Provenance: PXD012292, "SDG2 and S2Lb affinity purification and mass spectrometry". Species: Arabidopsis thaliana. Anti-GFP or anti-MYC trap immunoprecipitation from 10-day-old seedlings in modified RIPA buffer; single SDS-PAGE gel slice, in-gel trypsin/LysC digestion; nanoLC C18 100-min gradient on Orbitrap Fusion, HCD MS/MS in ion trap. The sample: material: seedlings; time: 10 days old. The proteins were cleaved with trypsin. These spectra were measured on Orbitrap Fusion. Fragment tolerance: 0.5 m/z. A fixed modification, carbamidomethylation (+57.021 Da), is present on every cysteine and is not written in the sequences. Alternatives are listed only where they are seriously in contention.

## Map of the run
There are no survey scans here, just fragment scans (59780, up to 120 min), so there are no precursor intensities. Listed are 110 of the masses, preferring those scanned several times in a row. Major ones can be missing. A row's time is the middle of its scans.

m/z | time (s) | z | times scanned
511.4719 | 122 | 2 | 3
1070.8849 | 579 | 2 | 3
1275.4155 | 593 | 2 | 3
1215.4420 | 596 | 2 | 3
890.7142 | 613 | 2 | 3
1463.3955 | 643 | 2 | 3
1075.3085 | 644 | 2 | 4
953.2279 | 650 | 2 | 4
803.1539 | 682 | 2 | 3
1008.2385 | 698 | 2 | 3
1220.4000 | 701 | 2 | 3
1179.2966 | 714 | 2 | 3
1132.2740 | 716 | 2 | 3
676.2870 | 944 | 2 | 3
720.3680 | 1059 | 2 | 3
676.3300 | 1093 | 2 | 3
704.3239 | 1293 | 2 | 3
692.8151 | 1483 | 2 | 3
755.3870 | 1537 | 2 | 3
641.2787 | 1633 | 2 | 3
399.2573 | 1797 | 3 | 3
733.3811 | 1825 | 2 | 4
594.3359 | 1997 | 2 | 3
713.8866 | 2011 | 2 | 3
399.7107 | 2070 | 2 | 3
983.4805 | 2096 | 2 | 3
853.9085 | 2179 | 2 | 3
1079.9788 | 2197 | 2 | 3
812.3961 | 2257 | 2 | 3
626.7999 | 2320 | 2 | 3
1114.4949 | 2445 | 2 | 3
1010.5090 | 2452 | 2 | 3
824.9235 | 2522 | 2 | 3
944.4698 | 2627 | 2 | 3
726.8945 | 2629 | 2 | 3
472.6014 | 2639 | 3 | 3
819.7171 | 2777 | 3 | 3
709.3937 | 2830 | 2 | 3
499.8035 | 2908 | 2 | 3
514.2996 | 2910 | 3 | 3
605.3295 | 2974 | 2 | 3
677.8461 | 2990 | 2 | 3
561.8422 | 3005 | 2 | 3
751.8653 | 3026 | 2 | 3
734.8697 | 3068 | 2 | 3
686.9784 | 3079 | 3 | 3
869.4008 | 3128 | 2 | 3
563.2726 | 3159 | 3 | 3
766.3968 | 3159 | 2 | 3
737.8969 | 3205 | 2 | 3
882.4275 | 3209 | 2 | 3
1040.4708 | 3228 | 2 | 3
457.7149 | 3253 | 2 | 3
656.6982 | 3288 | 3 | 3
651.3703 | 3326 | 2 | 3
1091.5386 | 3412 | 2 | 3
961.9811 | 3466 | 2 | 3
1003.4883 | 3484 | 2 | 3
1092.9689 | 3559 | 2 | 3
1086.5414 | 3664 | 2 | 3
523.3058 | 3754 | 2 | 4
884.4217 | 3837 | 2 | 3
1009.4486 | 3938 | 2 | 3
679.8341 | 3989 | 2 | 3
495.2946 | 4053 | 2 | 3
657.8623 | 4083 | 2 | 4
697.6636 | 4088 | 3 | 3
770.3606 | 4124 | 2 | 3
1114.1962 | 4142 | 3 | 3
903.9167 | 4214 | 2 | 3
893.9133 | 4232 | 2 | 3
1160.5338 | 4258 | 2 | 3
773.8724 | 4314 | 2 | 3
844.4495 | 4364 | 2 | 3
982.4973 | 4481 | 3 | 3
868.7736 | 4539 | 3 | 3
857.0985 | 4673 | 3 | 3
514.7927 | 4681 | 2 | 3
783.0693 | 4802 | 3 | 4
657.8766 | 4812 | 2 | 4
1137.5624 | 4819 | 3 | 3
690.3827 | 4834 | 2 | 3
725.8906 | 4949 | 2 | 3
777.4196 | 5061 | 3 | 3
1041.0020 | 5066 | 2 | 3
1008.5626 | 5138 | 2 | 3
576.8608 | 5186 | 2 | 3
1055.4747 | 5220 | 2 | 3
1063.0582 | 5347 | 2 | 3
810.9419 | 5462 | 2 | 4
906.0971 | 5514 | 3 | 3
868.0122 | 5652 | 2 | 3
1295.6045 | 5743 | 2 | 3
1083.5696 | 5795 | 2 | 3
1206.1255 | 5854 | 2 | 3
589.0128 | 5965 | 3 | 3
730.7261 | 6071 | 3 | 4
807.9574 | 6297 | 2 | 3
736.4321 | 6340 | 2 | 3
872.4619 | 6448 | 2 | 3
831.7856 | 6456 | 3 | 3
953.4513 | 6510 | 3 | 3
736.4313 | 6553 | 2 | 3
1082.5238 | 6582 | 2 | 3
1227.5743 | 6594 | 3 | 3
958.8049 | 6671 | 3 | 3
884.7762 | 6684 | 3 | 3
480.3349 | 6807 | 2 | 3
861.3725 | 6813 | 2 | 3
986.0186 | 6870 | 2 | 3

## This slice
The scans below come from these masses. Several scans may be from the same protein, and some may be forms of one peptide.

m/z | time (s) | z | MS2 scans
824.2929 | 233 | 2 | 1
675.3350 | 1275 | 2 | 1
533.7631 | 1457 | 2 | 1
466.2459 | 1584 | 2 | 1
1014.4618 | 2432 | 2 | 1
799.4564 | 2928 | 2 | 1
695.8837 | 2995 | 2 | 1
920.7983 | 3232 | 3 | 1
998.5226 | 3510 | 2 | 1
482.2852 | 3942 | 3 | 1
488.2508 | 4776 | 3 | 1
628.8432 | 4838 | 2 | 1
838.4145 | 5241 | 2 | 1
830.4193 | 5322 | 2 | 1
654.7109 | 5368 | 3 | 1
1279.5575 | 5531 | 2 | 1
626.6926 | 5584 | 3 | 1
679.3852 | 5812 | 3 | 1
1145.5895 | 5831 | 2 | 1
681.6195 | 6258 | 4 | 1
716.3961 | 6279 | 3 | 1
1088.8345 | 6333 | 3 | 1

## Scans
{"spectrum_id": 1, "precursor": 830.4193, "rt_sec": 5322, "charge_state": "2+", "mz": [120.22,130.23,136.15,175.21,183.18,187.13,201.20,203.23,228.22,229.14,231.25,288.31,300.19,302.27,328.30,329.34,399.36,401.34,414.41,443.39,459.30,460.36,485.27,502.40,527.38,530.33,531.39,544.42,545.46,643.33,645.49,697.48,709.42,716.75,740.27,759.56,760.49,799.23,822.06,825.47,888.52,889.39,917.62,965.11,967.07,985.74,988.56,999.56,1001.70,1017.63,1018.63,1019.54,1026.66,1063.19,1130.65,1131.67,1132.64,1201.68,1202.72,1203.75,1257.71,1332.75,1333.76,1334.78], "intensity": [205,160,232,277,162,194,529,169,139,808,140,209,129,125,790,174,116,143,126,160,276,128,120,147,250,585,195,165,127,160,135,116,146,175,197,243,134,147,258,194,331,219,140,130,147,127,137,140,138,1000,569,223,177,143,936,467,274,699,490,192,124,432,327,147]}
Top hit: DIVMAIEENDEILR
Probability correct: 0.99
Marked peaks:
175.21  y1
201.20  a2
229.14  b2
288.31  y2
300.19  a3
328.30  b3
401.34  y3
459.30  b4
502.40  a5
530.33  b5 or y4
643.33  b6
645.49  y5
759.56  y6
760.49  y6 iso1
888.52  y7
889.39  y7 iso1
999.56  y8-H2O
1017.63  y8
1018.63  y8 iso1
1130.65  y9
1131.67  y9 iso1
1201.68  y10
1202.72  y10 iso1
1332.75  y11
1333.76  y11 iso1

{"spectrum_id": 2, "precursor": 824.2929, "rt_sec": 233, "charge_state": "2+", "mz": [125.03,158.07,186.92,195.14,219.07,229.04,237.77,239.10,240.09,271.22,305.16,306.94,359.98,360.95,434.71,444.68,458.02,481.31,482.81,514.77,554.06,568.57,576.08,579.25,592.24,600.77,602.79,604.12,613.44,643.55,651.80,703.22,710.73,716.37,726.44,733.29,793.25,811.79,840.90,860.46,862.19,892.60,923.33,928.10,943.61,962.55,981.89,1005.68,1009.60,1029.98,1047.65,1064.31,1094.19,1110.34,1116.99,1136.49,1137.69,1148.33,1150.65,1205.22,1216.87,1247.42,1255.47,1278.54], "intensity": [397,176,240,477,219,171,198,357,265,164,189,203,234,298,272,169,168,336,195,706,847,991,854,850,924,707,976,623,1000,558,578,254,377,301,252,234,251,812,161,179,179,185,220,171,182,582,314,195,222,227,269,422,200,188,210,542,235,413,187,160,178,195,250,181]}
Top hit: no peptide assigned

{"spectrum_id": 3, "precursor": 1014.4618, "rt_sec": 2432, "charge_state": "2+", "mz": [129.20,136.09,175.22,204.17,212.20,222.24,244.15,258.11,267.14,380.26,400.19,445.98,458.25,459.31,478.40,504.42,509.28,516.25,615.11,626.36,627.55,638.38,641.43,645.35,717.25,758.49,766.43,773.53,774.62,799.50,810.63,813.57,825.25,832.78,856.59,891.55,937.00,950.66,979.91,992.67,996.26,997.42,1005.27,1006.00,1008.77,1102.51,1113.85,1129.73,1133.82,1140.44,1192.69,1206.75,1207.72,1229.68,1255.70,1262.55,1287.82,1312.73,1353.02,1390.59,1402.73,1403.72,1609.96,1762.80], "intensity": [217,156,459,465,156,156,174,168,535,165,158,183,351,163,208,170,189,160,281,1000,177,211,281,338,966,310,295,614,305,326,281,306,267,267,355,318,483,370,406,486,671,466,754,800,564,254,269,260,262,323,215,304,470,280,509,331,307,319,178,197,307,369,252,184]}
Top hit: HEIEEQCTEVFPAPADR
Probability correct: 0.99
Marked peaks:
175.22  y1
267.14  b2
380.26  b3
458.25  y4
509.28  b4
626.36  y6
627.55  y6 iso1
638.38  b5
766.43  b6
773.53  y7
774.62  y7 iso1
1005.27  prec-H2O++
1102.51  y10
1255.70  b10
1262.55  y11
1390.59  y12
1402.73  b11

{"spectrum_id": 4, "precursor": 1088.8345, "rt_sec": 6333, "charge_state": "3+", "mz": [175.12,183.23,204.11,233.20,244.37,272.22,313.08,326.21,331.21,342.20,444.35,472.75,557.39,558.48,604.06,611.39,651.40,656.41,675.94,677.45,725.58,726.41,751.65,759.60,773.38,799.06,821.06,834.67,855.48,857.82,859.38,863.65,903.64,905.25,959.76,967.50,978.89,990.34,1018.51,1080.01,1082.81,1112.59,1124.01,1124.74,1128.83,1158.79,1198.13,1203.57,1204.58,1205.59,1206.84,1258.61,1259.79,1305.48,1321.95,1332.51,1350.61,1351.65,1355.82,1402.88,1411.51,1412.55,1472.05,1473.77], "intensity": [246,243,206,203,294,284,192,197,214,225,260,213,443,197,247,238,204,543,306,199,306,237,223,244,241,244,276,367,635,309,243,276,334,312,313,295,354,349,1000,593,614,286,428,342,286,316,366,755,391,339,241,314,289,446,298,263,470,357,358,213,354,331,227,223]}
Top hit: GDTGLLVTDMPKEEVESLFNAYEDSDFSR
Probability correct: 0.90
Marked peaks:
175.12  y1
331.21  b4
444.35  b5
557.39  b6
558.48  b6 iso1
611.39  y5
656.41  b7
675.94  y11++
726.41  y6
855.48  y7
857.82  b16++
903.64  y23+++
978.89  y25+++
1018.51  y8
1124.01  b21++
1203.57  y10
1204.58  y10 iso1
1305.48  y22++
1350.61  y11
1351.65  y11 iso1
1411.51  y24++

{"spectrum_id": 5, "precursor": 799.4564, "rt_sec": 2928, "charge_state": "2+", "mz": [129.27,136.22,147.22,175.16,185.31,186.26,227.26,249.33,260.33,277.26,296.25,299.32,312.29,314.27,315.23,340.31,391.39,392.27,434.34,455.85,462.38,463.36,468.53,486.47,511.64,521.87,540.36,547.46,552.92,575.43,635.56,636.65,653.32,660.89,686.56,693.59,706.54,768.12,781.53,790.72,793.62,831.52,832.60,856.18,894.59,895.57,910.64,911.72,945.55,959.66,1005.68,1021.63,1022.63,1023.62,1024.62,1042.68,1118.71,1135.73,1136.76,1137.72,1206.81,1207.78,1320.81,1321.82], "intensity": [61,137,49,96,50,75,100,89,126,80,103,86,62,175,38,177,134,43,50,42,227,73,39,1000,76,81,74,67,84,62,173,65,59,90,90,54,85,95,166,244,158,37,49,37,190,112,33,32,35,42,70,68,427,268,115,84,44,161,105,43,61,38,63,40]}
Top hit: YLNAIQTSAPHLLR isolated at M+1
Probability correct: 0.90
Marked peaks:
175.16  y1
249.33  a2
277.26  b2
391.39  b3
392.27  b3 iso1
434.34  a4
462.38  b4
463.36  b4 iso1
547.46  a5
575.43  b5
635.56  y5
636.65  y5 iso1
660.89  y12++
686.56  b6-NH3
706.54  y6
793.62  y7
894.59  y8
895.57  y8 iso1
945.55  b9-NH3
1005.68  y9-NH3
1022.63  y9
1023.62  y9 iso1
1042.68  b10-NH3
1118.71  y10-NH3
1135.73  y10
1136.76  y10 iso1
1206.81  y11
1207.78  y11 iso1
1320.81  y12
1321.82  y12 iso1

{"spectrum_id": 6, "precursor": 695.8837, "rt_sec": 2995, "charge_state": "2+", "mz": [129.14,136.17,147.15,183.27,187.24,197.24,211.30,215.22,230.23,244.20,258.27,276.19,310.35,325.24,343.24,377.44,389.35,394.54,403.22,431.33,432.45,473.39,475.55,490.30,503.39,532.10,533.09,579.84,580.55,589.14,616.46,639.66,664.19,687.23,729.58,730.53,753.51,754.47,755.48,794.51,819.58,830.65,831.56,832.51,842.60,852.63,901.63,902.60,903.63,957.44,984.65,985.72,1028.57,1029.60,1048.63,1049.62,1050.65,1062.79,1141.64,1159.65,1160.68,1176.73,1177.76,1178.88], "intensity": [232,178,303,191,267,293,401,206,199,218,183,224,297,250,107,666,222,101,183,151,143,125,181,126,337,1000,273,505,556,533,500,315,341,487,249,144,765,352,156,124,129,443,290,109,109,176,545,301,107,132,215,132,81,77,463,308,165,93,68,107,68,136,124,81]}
Top hit: LTQM[Oxidation]ATILNLEK
Probability correct: 0.99
Marked peaks:
129.14  y1-H2O
147.15  y1
187.24  a2
197.24  b2-H2O
215.22  b2
258.27  y2-H2O
276.19  y2
325.24  b3-H2O
343.24  b3
389.35  y3
473.39  b4-NH3
490.30  b4
503.39  y4
589.14  y10++
616.46  y5
639.66  y11++
687.23  prec-H2O++
729.58  y6
730.53  y6 iso1
830.65  y7
831.56  y7 iso1
901.63  y8
902.60  y8 iso1
984.65  b9-H2O
985.72  b9-H2O iso1
1048.63  y9
1049.62  y9 iso1
1159.65  y10-NH3
1160.68  y10-NH3 iso1
1176.73  y10
1177.76  y10 iso1

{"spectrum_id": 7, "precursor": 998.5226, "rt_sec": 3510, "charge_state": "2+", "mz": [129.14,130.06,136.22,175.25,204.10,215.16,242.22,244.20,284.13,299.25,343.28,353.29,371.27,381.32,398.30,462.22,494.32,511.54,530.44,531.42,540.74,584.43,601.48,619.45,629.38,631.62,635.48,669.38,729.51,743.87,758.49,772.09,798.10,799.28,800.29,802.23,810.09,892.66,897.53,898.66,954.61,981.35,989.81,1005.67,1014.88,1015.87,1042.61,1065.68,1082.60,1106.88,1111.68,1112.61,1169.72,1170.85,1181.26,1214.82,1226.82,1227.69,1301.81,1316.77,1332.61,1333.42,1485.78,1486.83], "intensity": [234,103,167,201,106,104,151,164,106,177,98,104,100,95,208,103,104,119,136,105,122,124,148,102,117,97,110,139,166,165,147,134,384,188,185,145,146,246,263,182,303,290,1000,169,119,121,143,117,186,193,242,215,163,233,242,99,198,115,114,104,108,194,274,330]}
Top hit: QIGVIGW[Oxidation]GSQGPAQAQNLR
Probability correct: 0.70
Close rivals: something else [0.30]
Marked peaks:
175.25  y1
242.22  b2
299.25  b3
381.32  b4-NH3
398.30  b4
494.32  b5-NH3
530.44  y4
601.48  y5
729.51  y6
897.53  y8
898.66  y8 iso1
954.61  y9
989.81  prec-H2O++
1042.61  b10
1082.60  y10
1169.72  y11
1226.82  y12
1227.69  y12 iso1
1485.78  y14

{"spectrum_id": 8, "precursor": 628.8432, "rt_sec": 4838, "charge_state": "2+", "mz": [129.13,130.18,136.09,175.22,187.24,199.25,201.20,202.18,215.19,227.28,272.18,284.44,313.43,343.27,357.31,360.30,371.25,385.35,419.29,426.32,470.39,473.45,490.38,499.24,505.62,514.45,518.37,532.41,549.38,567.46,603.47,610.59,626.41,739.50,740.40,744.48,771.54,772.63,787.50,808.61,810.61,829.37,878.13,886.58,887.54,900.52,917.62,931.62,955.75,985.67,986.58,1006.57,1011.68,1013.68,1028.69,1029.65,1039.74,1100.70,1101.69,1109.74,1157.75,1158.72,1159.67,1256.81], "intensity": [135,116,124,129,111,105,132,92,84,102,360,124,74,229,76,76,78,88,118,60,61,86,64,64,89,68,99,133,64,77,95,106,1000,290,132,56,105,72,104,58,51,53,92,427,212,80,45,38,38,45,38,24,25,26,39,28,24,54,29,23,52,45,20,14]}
Top hit: VGDVFLPPWAR
Probability correct: 0.98
Marked peaks:
129.13  a2
175.22  y1
272.18  b3
343.27  a4
371.25  b4
490.38  a5
518.37  b5
626.41  y5
739.50  y6
740.40  y6 iso1
886.58  y7
887.54  y7 iso1
985.67  y8
1011.68  b9
1100.70  y9
1101.69  y9 iso1
1157.75  y10
1158.72  y10 iso1

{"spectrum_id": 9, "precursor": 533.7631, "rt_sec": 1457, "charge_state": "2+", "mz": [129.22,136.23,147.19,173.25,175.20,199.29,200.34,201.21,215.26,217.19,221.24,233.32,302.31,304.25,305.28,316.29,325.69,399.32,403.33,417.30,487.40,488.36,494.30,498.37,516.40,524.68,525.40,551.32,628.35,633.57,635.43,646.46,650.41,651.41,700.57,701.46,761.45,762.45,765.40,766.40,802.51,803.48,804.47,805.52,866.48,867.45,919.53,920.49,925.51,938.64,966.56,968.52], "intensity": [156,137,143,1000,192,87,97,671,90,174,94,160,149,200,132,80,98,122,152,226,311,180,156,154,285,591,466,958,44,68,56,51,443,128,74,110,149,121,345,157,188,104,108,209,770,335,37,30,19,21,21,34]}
Top hit: SLTDVGAM[Oxidation]TR
Probability correct: 0.99
Marked peaks:
173.25  a2
175.20  y1
201.21  b2
302.31  b3
325.69  y6++
399.32  b4-H2O
417.30  b4
494.30  y4
498.37  b5-H2O
516.40  b5
524.68  prec-H2O++
551.32  y5
650.41  y6
651.41  y6 iso1
765.40  y7
766.40  y7 iso1
866.48  y8
867.45  y8 iso1

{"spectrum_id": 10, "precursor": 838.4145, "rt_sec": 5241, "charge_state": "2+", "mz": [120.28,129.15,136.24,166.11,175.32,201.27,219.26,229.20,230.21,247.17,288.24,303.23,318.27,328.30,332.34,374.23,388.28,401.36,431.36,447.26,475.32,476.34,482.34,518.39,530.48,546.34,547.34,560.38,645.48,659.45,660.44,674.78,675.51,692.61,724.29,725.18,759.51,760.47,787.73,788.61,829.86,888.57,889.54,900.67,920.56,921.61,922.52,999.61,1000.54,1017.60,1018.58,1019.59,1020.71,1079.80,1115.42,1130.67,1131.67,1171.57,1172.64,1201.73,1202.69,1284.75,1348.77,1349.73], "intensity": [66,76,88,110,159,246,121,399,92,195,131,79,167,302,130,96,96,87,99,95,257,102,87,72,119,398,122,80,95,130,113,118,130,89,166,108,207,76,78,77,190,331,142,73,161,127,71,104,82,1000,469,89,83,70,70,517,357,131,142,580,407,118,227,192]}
Against scan 1, the neutral mass is about 15.99 Da heavier. Shared peaks include that scan's y2, y3, y5, y6, y7, y8, y9 and y10. Shifted by that mass: that scan's b4 to 475.32, b6 to 659.45, y11 to 1348.77.
Top hit: DIVM[Oxidation]AIEENDEILR
Probability correct: 0.99
Marked peaks:
175.32  y1
201.27  a2
229.20  b2
288.24  y2
328.30  b3
401.36  y3
447.26  a4
475.32  b4
476.34  b4 iso1
518.39  a5
530.48  y4
546.34  b5
547.34  b5 iso1
645.48  y5
659.45  b6
759.51  y6
888.57  y7
889.54  y7 iso1
999.61  y8-H2O
1017.60  y8
1018.58  y8 iso1
1130.67  y9
1131.67  y9 iso1
1201.73  y10
1202.69  y10 iso1
1348.77  y11
1349.73  y11 iso1

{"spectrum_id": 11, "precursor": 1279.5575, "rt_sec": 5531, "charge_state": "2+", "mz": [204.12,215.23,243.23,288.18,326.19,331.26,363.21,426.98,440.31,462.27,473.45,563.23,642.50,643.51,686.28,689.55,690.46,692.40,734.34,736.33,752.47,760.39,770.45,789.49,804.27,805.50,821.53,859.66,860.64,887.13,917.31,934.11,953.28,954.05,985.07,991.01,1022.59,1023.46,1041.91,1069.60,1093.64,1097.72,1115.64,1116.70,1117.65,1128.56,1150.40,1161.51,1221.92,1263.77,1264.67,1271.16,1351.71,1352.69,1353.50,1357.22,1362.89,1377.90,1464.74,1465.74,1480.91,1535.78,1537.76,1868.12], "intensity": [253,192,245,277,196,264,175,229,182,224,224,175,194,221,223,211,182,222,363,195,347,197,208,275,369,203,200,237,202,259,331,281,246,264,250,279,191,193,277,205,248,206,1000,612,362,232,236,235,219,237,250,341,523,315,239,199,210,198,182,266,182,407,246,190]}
Top hit: GLCGEDGVAYAICELQEECDLR isolated at M+1
Probability correct: 0.90
Marked peaks:
288.18  y2
331.26  b3
563.23  y4
689.55  b7
692.40  y5
760.39  a8
770.45  b8-H2O
821.53  y6
859.66  b9
1022.59  b10
1093.64  b11
1351.71  y10
1352.69  y10 iso1
1464.74  y11
1535.78  y12

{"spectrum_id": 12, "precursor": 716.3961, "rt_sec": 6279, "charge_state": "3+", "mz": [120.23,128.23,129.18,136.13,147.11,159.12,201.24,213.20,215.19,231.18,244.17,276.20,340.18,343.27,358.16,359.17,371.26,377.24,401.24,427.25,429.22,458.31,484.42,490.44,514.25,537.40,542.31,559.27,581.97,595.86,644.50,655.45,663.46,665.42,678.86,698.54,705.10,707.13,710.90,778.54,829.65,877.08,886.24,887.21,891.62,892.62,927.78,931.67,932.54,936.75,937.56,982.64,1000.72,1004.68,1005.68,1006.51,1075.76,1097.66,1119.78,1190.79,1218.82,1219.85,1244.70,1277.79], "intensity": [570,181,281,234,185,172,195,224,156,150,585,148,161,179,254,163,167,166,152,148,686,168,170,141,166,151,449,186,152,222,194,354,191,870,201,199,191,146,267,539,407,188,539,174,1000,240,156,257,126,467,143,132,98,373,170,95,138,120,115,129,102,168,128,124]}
Top hit: GAFTLSTIHTLLTEAFTVPK
Probability correct: 0.99
Marked peaks:
120.23  imm. F
129.18  b2
147.11  y1
244.17  y2
276.20  b3
343.27  y3
377.24  b4
427.25  y4-NH3
490.44  b5
644.50  y6-H2O
678.86  y12++ or b13++
829.65  y15++
886.24  y16++
927.78  y17-H2O++
936.75  y17++
1219.85  y11

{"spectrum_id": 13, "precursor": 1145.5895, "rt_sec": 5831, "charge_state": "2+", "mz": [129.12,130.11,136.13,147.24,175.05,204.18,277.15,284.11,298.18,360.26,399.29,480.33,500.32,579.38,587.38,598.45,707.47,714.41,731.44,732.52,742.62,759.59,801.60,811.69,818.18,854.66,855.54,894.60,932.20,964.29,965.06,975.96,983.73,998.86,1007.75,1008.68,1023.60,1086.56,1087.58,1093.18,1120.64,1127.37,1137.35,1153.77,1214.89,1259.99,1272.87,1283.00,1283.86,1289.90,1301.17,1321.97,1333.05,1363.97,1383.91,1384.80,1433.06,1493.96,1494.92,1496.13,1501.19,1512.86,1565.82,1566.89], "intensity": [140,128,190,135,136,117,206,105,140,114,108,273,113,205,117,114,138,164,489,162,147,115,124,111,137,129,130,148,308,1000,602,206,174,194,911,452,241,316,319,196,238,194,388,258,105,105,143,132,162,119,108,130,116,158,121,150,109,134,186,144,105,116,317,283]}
Top hit: LYSPLGM[Oxidation]ETEGLQLYVGYLK
Probability correct: 0.99
Marked peaks:
129.12  y1-H2O
136.13  imm. Y
147.24  y1
277.15  b2
480.33  y4
579.38  y5
742.62  y6
855.54  y7
964.29  y17++
983.73  y8
1007.75  y18++
1153.77  y10
1283.00  y11
1383.91  y12
1494.92  y13-H2O
1512.86  y13

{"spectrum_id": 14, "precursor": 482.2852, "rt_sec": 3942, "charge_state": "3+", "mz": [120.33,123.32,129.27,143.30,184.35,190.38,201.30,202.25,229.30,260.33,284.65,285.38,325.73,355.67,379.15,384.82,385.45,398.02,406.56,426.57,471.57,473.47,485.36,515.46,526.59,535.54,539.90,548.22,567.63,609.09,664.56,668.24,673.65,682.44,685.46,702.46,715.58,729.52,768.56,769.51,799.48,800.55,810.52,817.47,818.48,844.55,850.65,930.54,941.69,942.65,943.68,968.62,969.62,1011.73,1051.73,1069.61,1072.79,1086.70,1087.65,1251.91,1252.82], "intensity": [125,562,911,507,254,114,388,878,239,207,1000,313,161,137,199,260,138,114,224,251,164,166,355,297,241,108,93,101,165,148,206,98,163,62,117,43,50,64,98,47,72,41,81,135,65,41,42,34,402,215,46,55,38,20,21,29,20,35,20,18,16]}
Top hit: VEFKPESIAALKL
Probability correct: 0.99
Marked peaks:
120.33  imm. F
201.30  a2
229.30  b2
260.33  y2
406.56  y11+++
471.57  y9++
515.46  y5
526.59  y10-H2O++
535.54  y10++
609.09  y11++
664.56  y12-H2O++
673.65  y12++
715.58  y7
799.48  b7-H2O
800.55  b7-H2O iso1
817.47  b7
818.48  b7 iso1
844.55  y8
930.54  b8
941.69  y9
942.65  y9 iso1
1051.73  y10-H2O
1069.61  y10
1072.79  b10

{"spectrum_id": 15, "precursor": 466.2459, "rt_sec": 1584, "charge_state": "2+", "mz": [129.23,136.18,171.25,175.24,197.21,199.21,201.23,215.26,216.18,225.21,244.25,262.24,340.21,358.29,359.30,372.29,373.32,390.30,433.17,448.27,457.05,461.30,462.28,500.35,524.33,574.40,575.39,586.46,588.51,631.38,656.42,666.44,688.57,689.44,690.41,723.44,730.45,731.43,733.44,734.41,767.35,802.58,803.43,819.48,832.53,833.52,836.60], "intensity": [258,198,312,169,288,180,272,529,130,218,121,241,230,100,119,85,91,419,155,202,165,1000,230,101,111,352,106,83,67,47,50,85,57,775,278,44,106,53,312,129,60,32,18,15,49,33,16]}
Top hit: ELDLAQSR
Probability correct: 0.99
Marked peaks:
175.24  y1
215.26  a2
225.21  b2-H2O
244.25  y2-H2O
262.24  y2
340.21  b3-H2O
358.29  b3
372.29  y3-H2O
373.32  y3-NH3
390.30  y3
461.30  y4
462.28  y4 iso1
524.33  b5-H2O
574.40  y5
575.39  y5 iso1
689.44  y6
690.41  y6 iso1
802.58  y7
803.43  y7 iso1

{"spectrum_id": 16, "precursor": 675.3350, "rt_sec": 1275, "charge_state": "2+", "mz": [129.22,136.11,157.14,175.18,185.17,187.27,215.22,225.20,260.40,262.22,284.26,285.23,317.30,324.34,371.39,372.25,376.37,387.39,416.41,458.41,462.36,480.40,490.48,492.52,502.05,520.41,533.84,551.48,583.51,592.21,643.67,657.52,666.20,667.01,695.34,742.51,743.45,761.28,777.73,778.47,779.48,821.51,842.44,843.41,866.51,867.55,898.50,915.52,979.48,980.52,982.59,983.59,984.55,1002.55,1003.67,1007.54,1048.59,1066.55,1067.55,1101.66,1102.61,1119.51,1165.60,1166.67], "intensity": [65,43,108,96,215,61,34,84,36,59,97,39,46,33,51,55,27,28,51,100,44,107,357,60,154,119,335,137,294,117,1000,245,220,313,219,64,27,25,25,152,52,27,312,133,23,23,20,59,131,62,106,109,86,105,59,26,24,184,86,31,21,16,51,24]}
Top hit: ALVSHFSGM[Oxidation]TQR
Probability correct: 0.99
Marked peaks:
157.14  a2 or y1-H2O
175.18  y1
185.17  b2
284.26  b3
371.39  b4
480.40  a5
490.48  y8++
533.84  y9++
551.48  y4
583.51  y10++
666.20  prec-H2O++
695.34  y6
742.51  b7
743.45  b7 iso1
842.44  y7
843.41  y7 iso1
979.48  y8
980.52  y8 iso1
1048.59  y9-H2O
1066.55  y9
1067.55  y9 iso1
1165.60  y10
1166.67  y10 iso1

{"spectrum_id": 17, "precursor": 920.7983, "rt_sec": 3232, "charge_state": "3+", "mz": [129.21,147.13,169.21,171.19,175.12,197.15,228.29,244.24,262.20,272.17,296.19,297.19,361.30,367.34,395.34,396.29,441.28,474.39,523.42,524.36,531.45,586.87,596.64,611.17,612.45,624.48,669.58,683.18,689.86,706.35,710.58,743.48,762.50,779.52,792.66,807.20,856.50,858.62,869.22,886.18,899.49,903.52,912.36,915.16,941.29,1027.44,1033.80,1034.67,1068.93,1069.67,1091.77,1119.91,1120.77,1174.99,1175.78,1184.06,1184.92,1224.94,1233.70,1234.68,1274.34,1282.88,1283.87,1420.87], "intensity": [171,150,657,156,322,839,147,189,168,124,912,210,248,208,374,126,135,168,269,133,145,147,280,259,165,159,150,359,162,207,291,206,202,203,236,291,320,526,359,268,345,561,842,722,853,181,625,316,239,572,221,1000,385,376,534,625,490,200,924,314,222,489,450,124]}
Top hit: PVVVQTAANPTISDQEQQQDHLWR
Probability correct: 0.90
Marked peaks:
169.21  a2
175.12  y1
197.15  b2
262.20  b5++
296.19  b3
361.30  y2
367.34  a4
395.34  b4
396.29  b4 iso1
474.39  y3
523.42  b5
596.64  b12++
611.17  y4
624.48  b6
915.16  prec-H2O+++
941.29  y15++
1033.80  y17++
1068.93  y18++
1119.91  y19++
1282.88  y22++

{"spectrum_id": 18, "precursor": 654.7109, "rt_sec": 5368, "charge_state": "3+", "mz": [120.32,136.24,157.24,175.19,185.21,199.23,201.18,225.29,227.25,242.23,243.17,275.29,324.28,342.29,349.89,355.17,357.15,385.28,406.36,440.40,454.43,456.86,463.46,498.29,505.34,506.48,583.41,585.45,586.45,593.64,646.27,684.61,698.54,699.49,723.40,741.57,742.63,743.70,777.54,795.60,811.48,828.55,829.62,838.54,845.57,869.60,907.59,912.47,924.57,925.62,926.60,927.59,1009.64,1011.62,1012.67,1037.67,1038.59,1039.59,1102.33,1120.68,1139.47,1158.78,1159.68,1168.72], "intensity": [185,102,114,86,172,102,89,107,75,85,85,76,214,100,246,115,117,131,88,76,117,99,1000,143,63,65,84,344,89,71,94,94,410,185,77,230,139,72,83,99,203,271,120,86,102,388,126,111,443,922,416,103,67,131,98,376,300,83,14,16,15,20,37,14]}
Top hit: FGLHQLDLLPSGVSLPLR
Probability correct: 0.98
Marked peaks:
157.24  y1-H2O
175.19  y1
385.28  y3
406.36  b7++
463.46  y9++
498.29  y4
583.41  b5
585.45  y5
586.45  y5 iso1
684.61  y6
741.57  y7
742.63  y7 iso1
811.48  b7
828.55  y8
829.62  y8 iso1
924.57  b8
925.62  y9
926.60  y9 iso1
1009.64  a9
1037.67  b9
1038.59  b9 iso1

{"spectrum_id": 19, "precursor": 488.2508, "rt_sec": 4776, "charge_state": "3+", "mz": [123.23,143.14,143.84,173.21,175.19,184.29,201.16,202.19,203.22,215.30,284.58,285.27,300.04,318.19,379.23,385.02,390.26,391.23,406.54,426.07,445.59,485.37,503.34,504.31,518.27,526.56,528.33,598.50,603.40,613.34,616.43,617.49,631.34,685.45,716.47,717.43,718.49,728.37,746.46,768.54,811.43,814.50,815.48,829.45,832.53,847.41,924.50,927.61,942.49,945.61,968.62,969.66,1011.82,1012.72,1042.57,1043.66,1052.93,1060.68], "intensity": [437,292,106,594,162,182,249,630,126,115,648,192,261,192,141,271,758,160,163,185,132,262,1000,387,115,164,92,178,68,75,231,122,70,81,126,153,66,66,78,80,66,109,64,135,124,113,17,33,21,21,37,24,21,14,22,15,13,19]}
Top hit: SLDSDLDTLLSQR
Probability correct: 0.99
Marked peaks:
173.21  a2
175.19  y1
201.16  b2
202.19  b4++
285.27  y2-H2O
390.26  y3
391.23  y3 iso1
485.37  y4-H2O
503.34  y4
504.31  y4 iso1
518.27  b5
528.33  b10-H2O++
598.50  y5-H2O
613.34  b6-H2O
616.43  y5
617.49  y5 iso1
631.34  b6
717.43  y6
718.49  y6 iso1
728.37  b7-H2O
746.46  b7
814.50  y7-H2O
832.53  y7
847.41  b8
927.61  y8-H2O
942.49  b9-H2O
945.61  y8
1042.57  y9-H2O
1043.66  y9-H2O iso1
1060.68  y9

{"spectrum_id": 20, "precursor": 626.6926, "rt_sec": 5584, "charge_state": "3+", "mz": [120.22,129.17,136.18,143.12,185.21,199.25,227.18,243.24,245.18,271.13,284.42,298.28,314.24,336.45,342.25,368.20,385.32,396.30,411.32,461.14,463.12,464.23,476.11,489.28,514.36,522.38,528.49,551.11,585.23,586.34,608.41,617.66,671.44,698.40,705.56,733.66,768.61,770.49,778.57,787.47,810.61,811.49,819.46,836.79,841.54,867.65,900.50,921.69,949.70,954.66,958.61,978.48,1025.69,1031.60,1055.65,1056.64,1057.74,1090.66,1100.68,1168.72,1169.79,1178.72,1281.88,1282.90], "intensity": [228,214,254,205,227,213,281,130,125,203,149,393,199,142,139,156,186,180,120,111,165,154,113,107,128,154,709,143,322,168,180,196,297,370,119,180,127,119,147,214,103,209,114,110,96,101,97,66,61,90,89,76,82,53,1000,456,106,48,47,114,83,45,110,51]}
Top hit: AANGVAIILPFLISDAHR
Probability correct: 0.99
Marked peaks:
120.22  imm. F
143.12  b2
314.24  b4
396.30  b5-NH3
461.14  b10++
522.38  y14+++
528.49  y9++
585.23  y5
698.40  y6
733.66  y13++
811.49  y7
958.61  y8
1055.65  y9
1056.64  y9 iso1
1168.72  y10
1169.79  y10 iso1
1281.88  y11
1282.90  y11 iso1

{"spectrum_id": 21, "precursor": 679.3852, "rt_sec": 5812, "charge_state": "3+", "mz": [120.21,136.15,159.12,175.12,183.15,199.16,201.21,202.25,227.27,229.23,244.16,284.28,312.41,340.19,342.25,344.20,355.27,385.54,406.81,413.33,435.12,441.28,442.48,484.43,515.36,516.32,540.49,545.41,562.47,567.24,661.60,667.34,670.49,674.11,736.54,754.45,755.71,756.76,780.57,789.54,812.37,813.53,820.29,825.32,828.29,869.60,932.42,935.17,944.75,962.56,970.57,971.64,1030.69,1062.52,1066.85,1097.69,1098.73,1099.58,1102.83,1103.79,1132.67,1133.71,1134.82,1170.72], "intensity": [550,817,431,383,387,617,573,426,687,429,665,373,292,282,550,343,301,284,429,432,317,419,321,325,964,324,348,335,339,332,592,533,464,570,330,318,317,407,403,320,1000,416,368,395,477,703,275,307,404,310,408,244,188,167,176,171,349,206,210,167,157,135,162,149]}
Top hit: LLDVLVTLAQTGPAEPSVGR
Probability correct: 0.99
Marked peaks:
175.12  y1
199.16  a2
227.27  b2
342.25  b3
441.28  b4
515.36  y5
516.32  y5 iso1
661.60  b13++
736.54  b7-H2O
754.45  b7
812.37  y8
813.53  y8 iso1
869.60  y9
970.57  y10
971.64  y10 iso1
1066.85  b10
1098.73  y11
1099.58  y11 iso1

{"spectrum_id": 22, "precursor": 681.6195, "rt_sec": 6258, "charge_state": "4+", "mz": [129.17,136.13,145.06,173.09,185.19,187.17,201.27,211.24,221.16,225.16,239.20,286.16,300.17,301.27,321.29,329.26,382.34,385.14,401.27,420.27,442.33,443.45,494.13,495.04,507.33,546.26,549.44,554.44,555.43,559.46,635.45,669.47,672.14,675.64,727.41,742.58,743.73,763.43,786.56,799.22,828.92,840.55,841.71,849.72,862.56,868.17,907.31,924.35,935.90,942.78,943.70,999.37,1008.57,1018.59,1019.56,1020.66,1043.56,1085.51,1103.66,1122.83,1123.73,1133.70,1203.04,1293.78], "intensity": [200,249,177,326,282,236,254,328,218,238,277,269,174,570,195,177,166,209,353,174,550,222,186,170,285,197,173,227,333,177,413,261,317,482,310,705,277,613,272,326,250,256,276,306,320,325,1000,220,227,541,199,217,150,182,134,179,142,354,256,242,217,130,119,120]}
Top hit: TAIGVLGDLADTLGSHVGGLIQQSVSSK
Probability correct: 0.99
Marked peaks:
129.17  y1-H2O
145.06  a2
173.09  b2
286.16  b3
321.29  y3
382.34  y7++
420.27  y4
442.33  b5
443.45  b5 iso1
507.33  y5
555.43  b6
635.45  y6
727.41  b8
742.58  y15++
763.43  y7
799.22  y16++
840.55  b9
849.72  y17++
868.17  b19++
907.31  y18++
942.78  y19++
999.37  y20++
1008.57  b11-H2O
1085.51  y22++
1103.66  y11

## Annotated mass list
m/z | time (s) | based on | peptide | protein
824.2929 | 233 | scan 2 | unknown | -
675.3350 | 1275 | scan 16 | ALVSHFSGM[Oxidation]TQR | COG4
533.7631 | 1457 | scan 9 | SLTDVGAM[Oxidation]TR | COG4
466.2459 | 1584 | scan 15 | ELDLAQSR | COG4
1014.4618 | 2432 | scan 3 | HEIEEQCTEVFPAPADR | COG4
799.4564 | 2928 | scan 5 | YLNAIQTSAPHLLR isolated at M+1 | TIF3E1
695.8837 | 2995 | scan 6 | LTQM[Oxidation]ATILNLEK | COG4
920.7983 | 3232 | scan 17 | PVVVQTAANPTISDQEQQQDHLWR | Anaphase-promoting complex subunit 1 (A0A7G2F5B5)
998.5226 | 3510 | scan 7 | QIGVIGW[Oxidation]GSQGPAQAQNLR (uncertain) | At3g58610, if the peptide is right
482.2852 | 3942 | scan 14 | VEFKPESIAALKL | COG4
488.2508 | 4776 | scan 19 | SLDSDLDTLLSQR | COG4
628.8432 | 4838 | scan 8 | VGDVFLPPWAR | SPI
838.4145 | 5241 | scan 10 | DIVM[Oxidation]AIEENDEILR | COG4
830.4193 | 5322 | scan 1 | DIVMAIEENDEILR | COG4
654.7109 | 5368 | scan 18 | FGLHQLDLLPSGVSLPLR | Anaphase-promoting complex subunit 1 (A0A7G2F5B5)
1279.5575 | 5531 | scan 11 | GLCGEDGVAYAICELQEECDLR isolated at M+1 | COG4
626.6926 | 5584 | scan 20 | AANGVAIILPFLISDAHR | SPI
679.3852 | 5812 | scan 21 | LLDVLVTLAQTGPAEPSVGR | SPI
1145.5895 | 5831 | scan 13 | LYSPLGM[Oxidation]ETEGLQLYVGYLK | COG4
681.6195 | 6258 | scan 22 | TAIGVLGDLADTLGSHVGGLIQQSVSSK | KPNB1
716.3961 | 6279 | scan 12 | GAFTLSTIHTLLTEAFTVPK | Anaphase-promoting complex subunit 1 (A0A7G2F5B5)
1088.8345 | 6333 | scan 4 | GDTGLLVTDMPKEEVESLFNAYEDSDFSR | RDP1

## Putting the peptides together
- Scans 1, 3, 6, 9, 10, 11, 13, 14, 15, 16 and 19: 10 peptides of Conserved oligomeric Golgi complex subunit 4 (COG4, Q8L838). These scans cover residues 32-41, 52-64, 111-118, 209-228, 265-300, 521-537, 663-674, 683-694 and 726-738 of its 738 residues.
- Scans 8, 20 and 21: 3 peptides of Protein SPIRRIG (SPI, F4HZB2). These scans cover residues 437-456, 711-728 and 3142-3152 of its 3601 residues.
- Scans 12, 17 and 18: 3 peptides of Anaphase-promoting complex subunit 1 (AT9943_LOCUS18408, A0A7G2F5B5). These scans cover residues 738-755, 877-900 and 913-932 of its 1809 residues.